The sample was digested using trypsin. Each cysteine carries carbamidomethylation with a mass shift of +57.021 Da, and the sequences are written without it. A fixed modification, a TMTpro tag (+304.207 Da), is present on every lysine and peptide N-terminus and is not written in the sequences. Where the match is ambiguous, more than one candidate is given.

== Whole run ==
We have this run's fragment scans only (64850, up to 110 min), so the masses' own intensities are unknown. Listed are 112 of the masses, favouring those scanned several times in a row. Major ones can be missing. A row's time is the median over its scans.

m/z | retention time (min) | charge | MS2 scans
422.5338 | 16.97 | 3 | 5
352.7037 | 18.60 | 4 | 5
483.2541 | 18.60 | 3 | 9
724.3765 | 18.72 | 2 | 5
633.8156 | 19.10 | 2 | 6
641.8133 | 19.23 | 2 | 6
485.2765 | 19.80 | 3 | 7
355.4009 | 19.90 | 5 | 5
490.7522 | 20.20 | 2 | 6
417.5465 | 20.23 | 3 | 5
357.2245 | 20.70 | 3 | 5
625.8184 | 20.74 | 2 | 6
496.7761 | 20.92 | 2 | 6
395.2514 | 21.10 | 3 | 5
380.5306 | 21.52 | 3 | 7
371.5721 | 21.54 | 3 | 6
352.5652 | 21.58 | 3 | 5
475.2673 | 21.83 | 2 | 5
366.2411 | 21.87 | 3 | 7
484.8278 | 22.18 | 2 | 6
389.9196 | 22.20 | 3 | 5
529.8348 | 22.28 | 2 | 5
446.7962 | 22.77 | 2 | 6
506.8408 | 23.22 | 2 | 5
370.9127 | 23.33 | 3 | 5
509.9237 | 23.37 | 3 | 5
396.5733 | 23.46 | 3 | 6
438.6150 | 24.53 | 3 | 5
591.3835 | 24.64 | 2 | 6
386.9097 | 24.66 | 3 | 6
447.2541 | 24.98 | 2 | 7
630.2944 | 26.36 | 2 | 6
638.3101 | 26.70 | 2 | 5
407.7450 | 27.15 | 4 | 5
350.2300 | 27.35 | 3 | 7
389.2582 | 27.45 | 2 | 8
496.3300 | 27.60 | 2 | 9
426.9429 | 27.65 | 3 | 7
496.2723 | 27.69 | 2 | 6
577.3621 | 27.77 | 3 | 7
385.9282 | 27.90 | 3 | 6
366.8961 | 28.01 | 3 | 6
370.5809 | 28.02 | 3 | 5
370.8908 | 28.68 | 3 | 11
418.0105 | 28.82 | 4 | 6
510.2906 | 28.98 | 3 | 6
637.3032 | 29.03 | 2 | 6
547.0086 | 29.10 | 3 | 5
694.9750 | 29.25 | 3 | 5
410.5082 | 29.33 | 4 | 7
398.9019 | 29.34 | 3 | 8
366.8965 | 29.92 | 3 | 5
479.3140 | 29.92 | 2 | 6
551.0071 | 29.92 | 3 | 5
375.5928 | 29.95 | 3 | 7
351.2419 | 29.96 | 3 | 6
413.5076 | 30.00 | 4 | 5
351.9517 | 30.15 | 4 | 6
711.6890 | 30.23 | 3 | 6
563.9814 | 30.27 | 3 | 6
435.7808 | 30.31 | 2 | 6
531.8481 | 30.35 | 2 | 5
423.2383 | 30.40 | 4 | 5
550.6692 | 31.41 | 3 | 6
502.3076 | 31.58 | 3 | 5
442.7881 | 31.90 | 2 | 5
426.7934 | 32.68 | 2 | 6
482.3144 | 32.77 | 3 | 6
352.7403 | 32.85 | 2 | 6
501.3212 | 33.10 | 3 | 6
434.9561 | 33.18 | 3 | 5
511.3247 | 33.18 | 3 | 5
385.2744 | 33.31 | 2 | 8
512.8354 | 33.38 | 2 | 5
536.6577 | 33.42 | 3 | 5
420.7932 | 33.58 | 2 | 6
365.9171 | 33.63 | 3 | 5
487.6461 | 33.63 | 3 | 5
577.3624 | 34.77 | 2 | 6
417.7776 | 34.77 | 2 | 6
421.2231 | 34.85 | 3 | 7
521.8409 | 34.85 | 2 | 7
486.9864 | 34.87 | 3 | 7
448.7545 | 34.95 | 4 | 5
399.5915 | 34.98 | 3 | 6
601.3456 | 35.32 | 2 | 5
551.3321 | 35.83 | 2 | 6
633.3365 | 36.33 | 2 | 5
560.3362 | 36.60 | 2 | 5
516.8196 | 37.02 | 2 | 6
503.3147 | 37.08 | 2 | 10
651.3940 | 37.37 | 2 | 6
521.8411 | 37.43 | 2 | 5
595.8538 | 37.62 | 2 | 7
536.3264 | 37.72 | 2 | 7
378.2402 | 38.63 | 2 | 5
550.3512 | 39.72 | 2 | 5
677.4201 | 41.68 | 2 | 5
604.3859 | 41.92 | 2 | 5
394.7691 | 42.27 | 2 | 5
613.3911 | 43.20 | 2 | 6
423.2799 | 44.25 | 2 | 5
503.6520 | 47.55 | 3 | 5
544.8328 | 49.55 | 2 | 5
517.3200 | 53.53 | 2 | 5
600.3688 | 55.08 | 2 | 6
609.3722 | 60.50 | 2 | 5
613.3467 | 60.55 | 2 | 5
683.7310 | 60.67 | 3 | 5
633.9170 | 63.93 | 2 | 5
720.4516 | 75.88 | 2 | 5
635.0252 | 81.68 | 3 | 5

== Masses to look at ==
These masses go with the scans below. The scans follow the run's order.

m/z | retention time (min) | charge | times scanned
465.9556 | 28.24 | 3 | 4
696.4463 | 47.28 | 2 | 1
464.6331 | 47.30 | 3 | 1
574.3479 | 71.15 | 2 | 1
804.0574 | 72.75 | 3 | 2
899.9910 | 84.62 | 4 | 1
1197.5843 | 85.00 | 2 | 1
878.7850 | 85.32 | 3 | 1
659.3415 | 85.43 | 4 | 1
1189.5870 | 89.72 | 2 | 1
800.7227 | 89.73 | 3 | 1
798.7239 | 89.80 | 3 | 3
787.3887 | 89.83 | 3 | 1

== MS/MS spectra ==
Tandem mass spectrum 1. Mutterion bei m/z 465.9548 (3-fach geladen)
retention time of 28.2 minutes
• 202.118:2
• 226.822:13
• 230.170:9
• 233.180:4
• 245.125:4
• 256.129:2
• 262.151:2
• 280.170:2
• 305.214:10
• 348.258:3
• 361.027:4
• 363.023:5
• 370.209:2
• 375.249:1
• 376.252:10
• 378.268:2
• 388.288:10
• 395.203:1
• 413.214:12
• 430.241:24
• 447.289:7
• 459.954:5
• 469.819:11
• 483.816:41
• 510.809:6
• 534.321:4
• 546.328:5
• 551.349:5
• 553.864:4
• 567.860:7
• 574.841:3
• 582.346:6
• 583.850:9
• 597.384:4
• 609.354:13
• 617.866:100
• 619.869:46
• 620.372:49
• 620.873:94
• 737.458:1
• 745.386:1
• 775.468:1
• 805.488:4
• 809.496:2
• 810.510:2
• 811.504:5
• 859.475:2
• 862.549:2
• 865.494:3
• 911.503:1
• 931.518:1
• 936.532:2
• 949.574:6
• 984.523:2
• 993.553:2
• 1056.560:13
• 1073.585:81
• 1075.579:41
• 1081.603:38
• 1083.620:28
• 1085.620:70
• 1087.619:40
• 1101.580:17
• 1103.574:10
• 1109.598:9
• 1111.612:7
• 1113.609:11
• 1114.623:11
Fragment annotation:
262.151,y2
430.241,y4
862.549,y5
949.574,y6
510.809,y7++
376.252,b1
447.289,b2
534.321,b3
483.816,b4++
567.860,b6++
245.125,y2-NH3
413.214,y4-NH3
348.258,a1
459.954,precursor-H2O+++
305.214,cleaved tag
Best candidate: AASKPASR
Certainty: 90%
Close rivals: -

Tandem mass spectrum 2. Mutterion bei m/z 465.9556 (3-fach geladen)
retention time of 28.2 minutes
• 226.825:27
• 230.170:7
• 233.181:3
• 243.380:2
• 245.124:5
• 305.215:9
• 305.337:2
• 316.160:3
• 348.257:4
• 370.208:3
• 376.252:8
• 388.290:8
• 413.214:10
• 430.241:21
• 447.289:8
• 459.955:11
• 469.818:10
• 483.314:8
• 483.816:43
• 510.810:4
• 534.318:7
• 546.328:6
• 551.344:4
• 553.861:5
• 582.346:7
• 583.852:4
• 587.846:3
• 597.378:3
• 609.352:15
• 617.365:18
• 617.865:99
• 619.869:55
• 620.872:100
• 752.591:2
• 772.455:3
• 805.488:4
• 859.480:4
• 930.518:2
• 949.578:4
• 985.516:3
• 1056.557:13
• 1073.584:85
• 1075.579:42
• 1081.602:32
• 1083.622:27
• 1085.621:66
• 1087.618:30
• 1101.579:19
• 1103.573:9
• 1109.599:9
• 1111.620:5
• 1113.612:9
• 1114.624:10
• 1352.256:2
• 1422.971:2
The same precursor as scan 1 and at about the same time. The peaks in common include scan 1's b1, b2, b3, b4++, y4, y6 and y7++.
Fragment annotation:
430.241,y4
949.578,y6
510.810,y7++
376.252,b1
447.289,b2
534.318,b3
483.816,b4++
245.124,y2-NH3
316.160,y3-NH3
413.214,y4-NH3
348.257,a1
459.955,precursor-H2O+++
305.215,cleaved tag
Best candidate: AASKPASR
Certainty: 90%
Close rivals: -

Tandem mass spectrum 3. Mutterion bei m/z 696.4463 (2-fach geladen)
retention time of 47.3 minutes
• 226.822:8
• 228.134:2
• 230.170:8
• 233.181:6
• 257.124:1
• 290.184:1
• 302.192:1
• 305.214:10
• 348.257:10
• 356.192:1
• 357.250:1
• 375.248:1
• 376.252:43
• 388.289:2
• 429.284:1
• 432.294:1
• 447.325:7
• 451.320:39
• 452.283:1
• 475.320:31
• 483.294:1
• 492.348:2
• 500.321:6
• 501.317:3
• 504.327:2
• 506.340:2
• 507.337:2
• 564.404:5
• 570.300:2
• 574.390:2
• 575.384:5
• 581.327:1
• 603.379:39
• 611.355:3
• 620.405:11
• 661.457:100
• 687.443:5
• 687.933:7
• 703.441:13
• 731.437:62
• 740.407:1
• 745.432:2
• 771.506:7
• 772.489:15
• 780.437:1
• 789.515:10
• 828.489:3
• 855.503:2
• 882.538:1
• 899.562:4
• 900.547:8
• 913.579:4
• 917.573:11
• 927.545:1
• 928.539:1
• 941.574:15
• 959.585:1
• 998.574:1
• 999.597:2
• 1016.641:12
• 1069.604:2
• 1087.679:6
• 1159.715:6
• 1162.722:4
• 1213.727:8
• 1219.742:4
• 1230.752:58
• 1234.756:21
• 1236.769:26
Fragment annotation:
451.320,y1
564.404,y2
661.457,y3
789.515,y4
917.573,y5
1016.641,y6
376.252,b1
475.320,b2
603.379,b3
731.437,b4
828.489,b5
941.574,b6
771.506,y4-H2O
772.489,y4-NH3
900.547,y5-NH3
348.257,a1
447.325,a2
575.384,a3
703.441,a4
913.579,a6
687.443,precursor-H2O++
687.933,precursor-NH3++
228.134,int VQ
257.124,int QQ
356.192,int VQQ
305.214,cleaved tag
Best candidate: AVQQPIK
Certainty: 99%
Close rivals: -

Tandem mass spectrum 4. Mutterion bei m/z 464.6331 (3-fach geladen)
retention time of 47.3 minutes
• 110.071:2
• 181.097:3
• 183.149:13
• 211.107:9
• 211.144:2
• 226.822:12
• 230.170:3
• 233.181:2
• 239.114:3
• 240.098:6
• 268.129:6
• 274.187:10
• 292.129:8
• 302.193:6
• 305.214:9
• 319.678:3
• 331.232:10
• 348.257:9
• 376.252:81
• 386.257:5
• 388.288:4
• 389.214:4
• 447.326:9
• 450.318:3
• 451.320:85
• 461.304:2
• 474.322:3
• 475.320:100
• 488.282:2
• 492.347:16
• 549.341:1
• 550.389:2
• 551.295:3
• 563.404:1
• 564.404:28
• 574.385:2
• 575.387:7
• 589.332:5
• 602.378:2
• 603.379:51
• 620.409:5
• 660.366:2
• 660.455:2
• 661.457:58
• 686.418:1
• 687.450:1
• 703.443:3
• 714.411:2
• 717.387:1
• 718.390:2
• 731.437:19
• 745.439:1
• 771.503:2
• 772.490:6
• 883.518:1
The same neutral mass as scan 3, in a different charge state and at about the same time. The peaks in common include scan 3's b1, b2, b3, b4, y1, y2 and y3.
Fragment annotation:
451.320,y1
564.404,y2
661.457,y3
331.232,y3++
376.252,b1
475.320,b2
603.379,b3
731.437,b4
771.503,y4-H2O
772.490,y4-NH3
714.411,b4-NH3
348.257,a1
447.326,a2
575.387,a3
703.443,a4
183.149,int PI-CO
211.144,int PI
305.214,cleaved tag
Best candidate: AVQQPIK
Certainty: 98%
Close rivals: -

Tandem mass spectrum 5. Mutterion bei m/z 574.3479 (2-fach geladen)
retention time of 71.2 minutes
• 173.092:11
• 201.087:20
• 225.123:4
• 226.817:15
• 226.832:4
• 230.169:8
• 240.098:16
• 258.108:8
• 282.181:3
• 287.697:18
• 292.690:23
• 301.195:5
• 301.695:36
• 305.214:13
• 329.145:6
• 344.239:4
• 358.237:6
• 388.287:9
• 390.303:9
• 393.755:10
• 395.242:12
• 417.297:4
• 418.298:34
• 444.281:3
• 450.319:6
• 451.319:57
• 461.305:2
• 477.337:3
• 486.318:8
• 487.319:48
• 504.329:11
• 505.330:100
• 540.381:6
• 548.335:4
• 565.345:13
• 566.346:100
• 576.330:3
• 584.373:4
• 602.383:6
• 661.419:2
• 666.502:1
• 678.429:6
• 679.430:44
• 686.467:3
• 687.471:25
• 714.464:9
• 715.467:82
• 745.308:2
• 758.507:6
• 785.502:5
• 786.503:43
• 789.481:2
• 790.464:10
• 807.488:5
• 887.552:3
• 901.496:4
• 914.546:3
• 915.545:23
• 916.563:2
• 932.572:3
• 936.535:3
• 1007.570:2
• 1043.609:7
Fragment annotation: none
Best candidate: unknown
A peptide near this m/z would explain some peaks: LSPIAEQLDK (3+), giving y1 451.319, b2 505.330, y2 566.346, b3 602.383, y3 679.430, b4 715.467, b5 786.503, y4 807.488, b6 915.545, y5 936.535, y6 1007.570, b7 1043.609

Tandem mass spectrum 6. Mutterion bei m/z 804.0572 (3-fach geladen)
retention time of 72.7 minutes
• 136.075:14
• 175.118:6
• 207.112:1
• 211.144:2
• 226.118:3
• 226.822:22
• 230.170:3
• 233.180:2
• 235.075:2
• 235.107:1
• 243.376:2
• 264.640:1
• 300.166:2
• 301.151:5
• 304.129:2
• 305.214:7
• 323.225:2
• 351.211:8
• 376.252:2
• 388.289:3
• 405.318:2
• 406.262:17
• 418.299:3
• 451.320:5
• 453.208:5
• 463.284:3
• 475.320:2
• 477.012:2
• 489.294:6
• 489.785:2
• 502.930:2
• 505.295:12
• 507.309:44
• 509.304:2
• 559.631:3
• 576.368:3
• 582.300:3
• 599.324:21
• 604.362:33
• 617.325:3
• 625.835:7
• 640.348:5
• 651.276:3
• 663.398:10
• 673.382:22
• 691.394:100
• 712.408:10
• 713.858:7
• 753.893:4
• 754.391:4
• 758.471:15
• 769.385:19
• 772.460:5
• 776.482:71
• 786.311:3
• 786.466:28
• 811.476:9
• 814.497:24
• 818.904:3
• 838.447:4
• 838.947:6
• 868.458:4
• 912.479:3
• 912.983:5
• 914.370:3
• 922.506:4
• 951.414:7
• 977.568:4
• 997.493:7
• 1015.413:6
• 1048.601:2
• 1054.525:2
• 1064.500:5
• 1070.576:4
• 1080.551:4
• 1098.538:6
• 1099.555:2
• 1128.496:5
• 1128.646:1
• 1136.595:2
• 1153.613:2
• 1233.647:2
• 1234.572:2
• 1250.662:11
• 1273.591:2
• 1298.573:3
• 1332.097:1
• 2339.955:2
Fragment annotation:
175.118,y1
453.208,y3
786.311,y6
914.370,y7
1015.413,y8
1128.496,y9
376.252,b1
505.295,b2
604.362,b3
814.497,b5
977.568,b6
1048.601,b7
651.276,y5-CH4SO
951.414,y8-CH4SO
1064.500,y9-CH4SO
1298.573,y11-CH4SO
576.368,a3
136.075,imm Y
305.214,cleaved tag
Best candidate: AEVPLYASM[Oxidation]LTQAM[Oxidation]DYDR
Certainty: 99%
Close rivals: -

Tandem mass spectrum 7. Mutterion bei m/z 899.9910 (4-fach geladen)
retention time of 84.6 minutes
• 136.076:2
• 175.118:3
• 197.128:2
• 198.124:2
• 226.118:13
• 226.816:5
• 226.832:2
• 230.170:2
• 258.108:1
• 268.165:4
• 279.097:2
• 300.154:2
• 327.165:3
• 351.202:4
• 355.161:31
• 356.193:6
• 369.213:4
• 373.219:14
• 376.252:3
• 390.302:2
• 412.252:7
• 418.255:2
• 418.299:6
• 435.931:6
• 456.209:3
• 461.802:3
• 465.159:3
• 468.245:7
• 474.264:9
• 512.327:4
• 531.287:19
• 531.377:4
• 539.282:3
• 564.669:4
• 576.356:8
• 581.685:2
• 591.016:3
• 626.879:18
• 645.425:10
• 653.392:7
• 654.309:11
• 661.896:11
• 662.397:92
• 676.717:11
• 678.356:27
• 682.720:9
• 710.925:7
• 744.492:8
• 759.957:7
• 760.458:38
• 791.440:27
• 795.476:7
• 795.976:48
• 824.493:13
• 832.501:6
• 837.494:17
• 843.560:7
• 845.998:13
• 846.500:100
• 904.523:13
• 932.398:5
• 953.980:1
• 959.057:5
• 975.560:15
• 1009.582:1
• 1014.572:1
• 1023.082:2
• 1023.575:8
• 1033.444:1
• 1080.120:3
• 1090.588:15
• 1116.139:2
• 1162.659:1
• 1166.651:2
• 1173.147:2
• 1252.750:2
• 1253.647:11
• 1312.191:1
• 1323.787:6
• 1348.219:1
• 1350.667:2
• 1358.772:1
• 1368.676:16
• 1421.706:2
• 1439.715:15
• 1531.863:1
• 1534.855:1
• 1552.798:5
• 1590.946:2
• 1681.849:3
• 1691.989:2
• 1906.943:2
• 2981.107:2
Fragment annotation:
175.118,y1
373.219,y3
474.264,y4
531.287,y5
678.356,y6
791.440,y7
904.523,y8
975.560,y9
1090.588,y10
1253.647,y11
376.252,b1
461.802,b4++
512.327,b5++
576.356,b6++
1252.750,b7
626.879,b7++
1323.787,b8
662.397,b8++
710.925,b9++
760.458,b10++
1590.946,b11
795.976,b11++
1691.989,b12
846.500,b12++
959.057,b14++
1023.575,b15++
1080.120,b16++
356.193,y3-NH3
1350.667,y12-NH3
1421.706,y13-NH3
653.392,b8-H2O++
837.494,b12-H2O++
1014.572,b15-H2O++
197.128,int PV
198.124,int PQ-CO
226.118,int PQ
258.108,int QE
268.165,int APV
279.097,int YD
300.154,int DAI
327.165,int TPQ
355.161,int PQE
369.213,int TAPV
456.209,int TPQE
468.245,int PQEL
539.282,int PQELA
136.076,imm Y
Best candidate: AGGKTQTAPVATPQELANYDAIIFGTPTR
Certainty: 99%
Close rivals: -

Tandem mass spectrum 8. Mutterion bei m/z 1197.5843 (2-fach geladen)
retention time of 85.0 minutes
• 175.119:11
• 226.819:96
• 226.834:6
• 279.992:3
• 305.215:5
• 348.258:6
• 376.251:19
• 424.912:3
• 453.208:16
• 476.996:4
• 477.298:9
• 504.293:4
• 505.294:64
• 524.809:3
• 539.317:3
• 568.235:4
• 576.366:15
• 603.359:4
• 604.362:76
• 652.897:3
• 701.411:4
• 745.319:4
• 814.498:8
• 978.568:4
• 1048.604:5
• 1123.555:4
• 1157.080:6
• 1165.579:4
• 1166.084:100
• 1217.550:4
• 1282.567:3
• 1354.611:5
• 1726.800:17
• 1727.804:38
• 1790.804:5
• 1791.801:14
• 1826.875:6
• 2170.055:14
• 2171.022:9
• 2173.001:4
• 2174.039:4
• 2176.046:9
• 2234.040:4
Against scan 6, this peptide measures about 16.00 Da lighter. Recurring here: scan 6's b1, b2, b3, b5, b7, y1 and y3.
Fragment annotation:
175.119,y1
453.208,y3
568.235,y4
1790.804,y15
376.251,b1
505.294,b2
604.362,b3
701.411,b4
814.498,b5
1048.604,b7
1282.567,y11-CH4SO
1726.800,y15-CH4SO
348.258,a1
477.298,a2
576.366,a3
1165.579,precursor-CH4SO++
305.215,cleaved tag
Best candidate: AEVPLYASM[Oxidation]LTQAMDYDR
Certainty: 75%
Close rivals: AEVPLYASMLTQAM[Oxidation]DYDR (confidence 25%)
Same sequence; the site is what is uncertain.

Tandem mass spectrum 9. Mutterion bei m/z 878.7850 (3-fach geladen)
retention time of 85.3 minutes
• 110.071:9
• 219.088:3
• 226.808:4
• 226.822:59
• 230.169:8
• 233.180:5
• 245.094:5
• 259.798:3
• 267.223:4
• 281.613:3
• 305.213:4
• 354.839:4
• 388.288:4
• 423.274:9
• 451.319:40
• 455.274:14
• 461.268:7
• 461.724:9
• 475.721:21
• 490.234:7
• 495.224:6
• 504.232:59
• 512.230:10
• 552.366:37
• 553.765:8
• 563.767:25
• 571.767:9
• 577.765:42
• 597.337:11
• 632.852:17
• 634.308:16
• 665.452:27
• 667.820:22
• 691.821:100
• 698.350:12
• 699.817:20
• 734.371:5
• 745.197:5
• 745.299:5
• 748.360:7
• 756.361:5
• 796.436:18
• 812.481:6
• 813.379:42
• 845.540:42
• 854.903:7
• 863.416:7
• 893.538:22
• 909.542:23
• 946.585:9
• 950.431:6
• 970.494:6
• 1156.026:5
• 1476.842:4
Fragment annotation:
451.319,y1
552.366,y2
665.452,y3
812.481,y4
909.542,y5
455.274,y5++
698.350,b3
813.379,b4
950.431,b5
475.721,b5++
504.232,b6++
577.765,b7++
634.308,b8++
691.821,b9++
748.360,b10++
863.416,b12++
845.540,y5-CH4SO
423.274,y5-CH4SO++
946.585,y6-CH4SO
495.224,b6-H2O++
245.094,int PM[Oxidation]
110.071,imm H
305.213,cleaved tag
Best candidate: FMDDHGFLDIETPM[Oxidation]LTK
Certainty: 99%
Close rivals: -

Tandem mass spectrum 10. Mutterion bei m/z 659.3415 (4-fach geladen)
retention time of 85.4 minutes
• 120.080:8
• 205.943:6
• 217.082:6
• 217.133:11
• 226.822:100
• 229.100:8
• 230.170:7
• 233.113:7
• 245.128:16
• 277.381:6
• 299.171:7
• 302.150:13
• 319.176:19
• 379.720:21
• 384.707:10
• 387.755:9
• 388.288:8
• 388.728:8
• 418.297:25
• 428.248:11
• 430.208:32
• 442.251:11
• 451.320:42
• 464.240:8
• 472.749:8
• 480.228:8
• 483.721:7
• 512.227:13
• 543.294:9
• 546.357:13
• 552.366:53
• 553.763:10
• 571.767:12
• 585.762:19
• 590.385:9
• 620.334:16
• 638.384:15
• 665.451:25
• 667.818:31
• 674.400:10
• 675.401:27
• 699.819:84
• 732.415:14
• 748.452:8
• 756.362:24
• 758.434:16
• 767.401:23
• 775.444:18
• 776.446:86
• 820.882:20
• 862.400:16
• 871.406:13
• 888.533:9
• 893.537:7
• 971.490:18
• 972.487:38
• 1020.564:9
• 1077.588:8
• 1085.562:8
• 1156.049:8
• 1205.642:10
The same neutral mass as scan 9, in a different charge state and at about the same time. A modification may sit on another residue here, which would move the fragments between the two sites. Recurring here: scan 9's y1, y2 and y3.
Fragment annotation:
451.320,y1
552.366,y2
665.451,y3
893.537,y5
483.721,b5++
512.227,b6++
585.762,b7++
699.819,b9++
756.362,b10++
820.882,b11++
871.406,b12++
862.400,b12-H2O++
120.080,imm F
Best candidate: FM[Oxidation]DDHGFLDIETPMLTK
Certainty: 99%
Close rivals: -

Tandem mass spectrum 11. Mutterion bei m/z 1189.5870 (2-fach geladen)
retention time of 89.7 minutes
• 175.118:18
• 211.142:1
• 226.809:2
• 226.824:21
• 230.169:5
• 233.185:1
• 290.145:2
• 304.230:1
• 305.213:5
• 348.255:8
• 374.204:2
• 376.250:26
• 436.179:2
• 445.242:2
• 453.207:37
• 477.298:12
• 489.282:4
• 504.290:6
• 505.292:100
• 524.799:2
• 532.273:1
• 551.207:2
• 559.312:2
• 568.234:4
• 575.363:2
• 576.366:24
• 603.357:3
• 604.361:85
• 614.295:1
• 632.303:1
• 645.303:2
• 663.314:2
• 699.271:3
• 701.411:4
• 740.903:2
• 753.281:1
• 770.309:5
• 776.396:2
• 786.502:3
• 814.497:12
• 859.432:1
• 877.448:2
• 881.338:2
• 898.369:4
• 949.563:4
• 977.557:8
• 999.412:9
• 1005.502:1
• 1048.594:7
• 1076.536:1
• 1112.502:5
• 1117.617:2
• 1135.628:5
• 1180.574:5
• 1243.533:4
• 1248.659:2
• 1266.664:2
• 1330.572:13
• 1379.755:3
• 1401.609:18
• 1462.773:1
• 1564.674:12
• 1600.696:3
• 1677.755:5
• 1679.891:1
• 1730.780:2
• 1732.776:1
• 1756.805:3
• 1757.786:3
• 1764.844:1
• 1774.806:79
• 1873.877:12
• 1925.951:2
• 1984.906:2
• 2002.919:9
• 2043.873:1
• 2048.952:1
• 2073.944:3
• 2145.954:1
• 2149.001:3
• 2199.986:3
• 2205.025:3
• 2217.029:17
Compared with scan 6, the neutral mass is about 31.99 Da lighter. Recurring here: that scan's b1, b2, b3, b5, b6, b7, y1 and y3.
Fragment annotation:
175.118,y1
290.145,y2
453.207,y3
568.234,y4
699.271,y5
770.309,y6
898.369,y7
999.412,y8
1112.502,y9
1243.533,y10
1330.572,y11
1401.609,y12
1564.674,y13
1677.755,y14
1774.806,y15
1873.877,y16
2002.919,y17
376.250,b1
505.292,b2
604.361,b3
701.411,b4
814.497,b5
977.557,b6
1048.594,b7
1135.628,b8
1266.664,b9
1379.755,b10
1679.891,b13
1925.951,b15
436.179,y3-NH3
551.207,y4-NH3
753.281,y6-NH3
881.338,y7-NH3
1756.805,y15-H2O
1757.786,y15-NH3
1984.906,y17-H2O
1117.617,b8-H2O
1248.659,b9-H2O
348.255,a1
477.298,a2
576.366,a3
786.502,a5
949.563,a6
1180.574,precursor-H2O++
211.142,int PL
374.204,int PLY
445.242,int PLYA
532.273,int PLYAS
663.314,int PLYASM
305.213,cleaved tag
Best candidate: AEVPLYASMLTQAMDYDR
Certainty: 99%
Close rivals: -

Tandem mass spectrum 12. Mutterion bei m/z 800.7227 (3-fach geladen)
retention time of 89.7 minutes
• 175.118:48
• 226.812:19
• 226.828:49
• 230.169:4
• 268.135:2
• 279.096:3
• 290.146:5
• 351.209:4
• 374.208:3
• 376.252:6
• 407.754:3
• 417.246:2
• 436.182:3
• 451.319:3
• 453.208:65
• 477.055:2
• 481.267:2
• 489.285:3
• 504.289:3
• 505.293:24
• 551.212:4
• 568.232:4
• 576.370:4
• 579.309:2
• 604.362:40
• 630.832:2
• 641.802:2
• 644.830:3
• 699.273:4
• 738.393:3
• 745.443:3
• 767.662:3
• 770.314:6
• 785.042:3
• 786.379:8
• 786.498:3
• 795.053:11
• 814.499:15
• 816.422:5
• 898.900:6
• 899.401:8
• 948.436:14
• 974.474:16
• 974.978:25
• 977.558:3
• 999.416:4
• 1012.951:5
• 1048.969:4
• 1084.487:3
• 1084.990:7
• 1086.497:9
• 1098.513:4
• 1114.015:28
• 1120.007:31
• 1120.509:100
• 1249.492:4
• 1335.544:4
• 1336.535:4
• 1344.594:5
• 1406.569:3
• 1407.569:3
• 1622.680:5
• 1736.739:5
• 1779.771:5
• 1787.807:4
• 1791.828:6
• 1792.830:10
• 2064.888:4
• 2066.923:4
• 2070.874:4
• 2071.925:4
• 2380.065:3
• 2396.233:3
Fragment annotation: none
Best candidate: no reliable match

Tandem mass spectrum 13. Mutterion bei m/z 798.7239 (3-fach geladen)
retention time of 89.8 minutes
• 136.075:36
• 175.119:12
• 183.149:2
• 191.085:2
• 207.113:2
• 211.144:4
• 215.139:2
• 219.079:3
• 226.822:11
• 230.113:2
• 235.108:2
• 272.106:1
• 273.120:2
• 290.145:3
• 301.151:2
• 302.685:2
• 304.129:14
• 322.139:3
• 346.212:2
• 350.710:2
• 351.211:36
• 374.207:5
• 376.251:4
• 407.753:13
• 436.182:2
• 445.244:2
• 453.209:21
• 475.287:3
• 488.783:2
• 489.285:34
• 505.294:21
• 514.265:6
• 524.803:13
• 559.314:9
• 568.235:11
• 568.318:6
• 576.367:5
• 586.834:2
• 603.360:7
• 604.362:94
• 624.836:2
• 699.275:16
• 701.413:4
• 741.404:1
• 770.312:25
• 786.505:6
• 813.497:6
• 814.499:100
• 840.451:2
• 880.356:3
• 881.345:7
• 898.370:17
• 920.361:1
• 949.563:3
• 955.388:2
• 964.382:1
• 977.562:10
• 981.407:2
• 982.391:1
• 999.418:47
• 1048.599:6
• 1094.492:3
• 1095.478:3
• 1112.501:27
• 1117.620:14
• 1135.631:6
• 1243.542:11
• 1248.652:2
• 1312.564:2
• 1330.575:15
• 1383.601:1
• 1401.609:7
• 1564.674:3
Relative to scan 6, the neutral mass is about 16.00 Da lighter. The peaks in common include scan 6's b1, b2, b3, b5, b6, b7, y1 and y3. Shifted by that mass: that scan's y6 to 770.312, y7 to 898.370, y8 to 999.418, y9 to 1112.501.
Fragment annotation:
175.119,y1
290.145,y2
453.209,y3
568.235,y4
699.275,y5
770.312,y6
898.370,y7
999.418,y8
1112.501,y9
376.251,b1
505.294,b2
604.362,b3
701.413,b4
814.499,b5
977.562,b6
1048.599,b7
1135.631,b8
273.120,y2-NH3
436.182,y3-NH3
880.356,y7-H2O
881.345,y7-NH3
981.407,y8-H2O
982.391,y8-NH3
1094.492,y9-H2O
1095.478,y9-NH3
1117.620,b8-H2O
576.367,a3
786.505,a5
949.563,a6
183.149,int PL-CO
207.113,int YA-CO
211.144,int PL
215.139,int LT
230.113,int TQ
235.108,int YA
301.151,int TQA
304.129,int YAS-H2O
322.139,int YAS
374.207,int PLY
445.244,int PLYA
136.075,imm Y
Best candidate: AEVPLYASM[Oxidation]LTQAMDYDR
Certainty: 99%
Close rivals: -

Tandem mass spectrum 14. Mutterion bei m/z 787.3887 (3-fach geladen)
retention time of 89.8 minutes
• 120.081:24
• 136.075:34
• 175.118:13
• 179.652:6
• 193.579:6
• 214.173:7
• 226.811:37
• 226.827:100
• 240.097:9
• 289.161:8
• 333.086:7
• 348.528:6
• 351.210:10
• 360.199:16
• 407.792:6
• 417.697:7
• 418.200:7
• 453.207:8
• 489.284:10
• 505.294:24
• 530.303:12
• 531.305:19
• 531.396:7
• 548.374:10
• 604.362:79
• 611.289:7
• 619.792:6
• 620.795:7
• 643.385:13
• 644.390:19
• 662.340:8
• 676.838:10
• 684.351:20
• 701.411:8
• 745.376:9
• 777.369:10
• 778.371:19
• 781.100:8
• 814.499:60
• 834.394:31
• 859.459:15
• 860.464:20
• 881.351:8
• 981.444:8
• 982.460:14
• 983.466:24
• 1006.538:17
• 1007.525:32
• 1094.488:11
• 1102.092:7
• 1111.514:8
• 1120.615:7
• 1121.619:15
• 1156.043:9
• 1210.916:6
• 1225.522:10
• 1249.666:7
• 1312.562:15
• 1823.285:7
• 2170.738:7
Compared with scan 11, this peptide measures about 18.02 Da lighter. The peaks in common include that scan's b2, b3, b4, b5, y1 and y3. Moved by the same mass: scan 11's y9 to 1094.488, y10 to 1225.522, y11 to 1312.562.
Fragment annotation:
175.118,y1
453.207,y3
1094.488,y9
1225.522,y10
1312.562,y11
505.294,b2
604.362,b3
701.411,b4
814.499,b5
881.351,y7-NH3
136.075,imm Y
Best candidate: AEVPLYASMLT[Dehydrated]QAMDYDR
Certainty: 75%
Close rivals: AEVPLYASMLTQAMD[Dehydrated]YDR (confidence 10%)
Same sequence; the site is what is uncertain.

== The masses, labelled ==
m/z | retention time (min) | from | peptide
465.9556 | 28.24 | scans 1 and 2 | AASKPASR
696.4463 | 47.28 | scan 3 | AVQQPIK
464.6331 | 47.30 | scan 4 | AVQQPIK
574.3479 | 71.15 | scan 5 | no label
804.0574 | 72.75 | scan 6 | AEVPLYASM[Oxidation]LTQAM[Oxidation]DYDR
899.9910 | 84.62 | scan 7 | AGGKTQTAPVATPQELANYDAIIFGTPTR
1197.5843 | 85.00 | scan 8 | AEVPLYASM[Oxidation]LTQAMDYDR (site uncertain)
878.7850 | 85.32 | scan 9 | FMDDHGFLDIETPM[Oxidation]LTK
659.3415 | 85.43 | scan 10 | FM[Oxidation]DDHGFLDIETPMLTK
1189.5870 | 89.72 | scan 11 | AEVPLYASMLTQAMDYDR
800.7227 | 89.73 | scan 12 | no label
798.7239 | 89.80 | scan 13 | AEVPLYASM[Oxidation]LTQAMDYDR
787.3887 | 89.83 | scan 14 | AEVPLYASMLT[Dehydrated]QAMDYDR (site uncertain)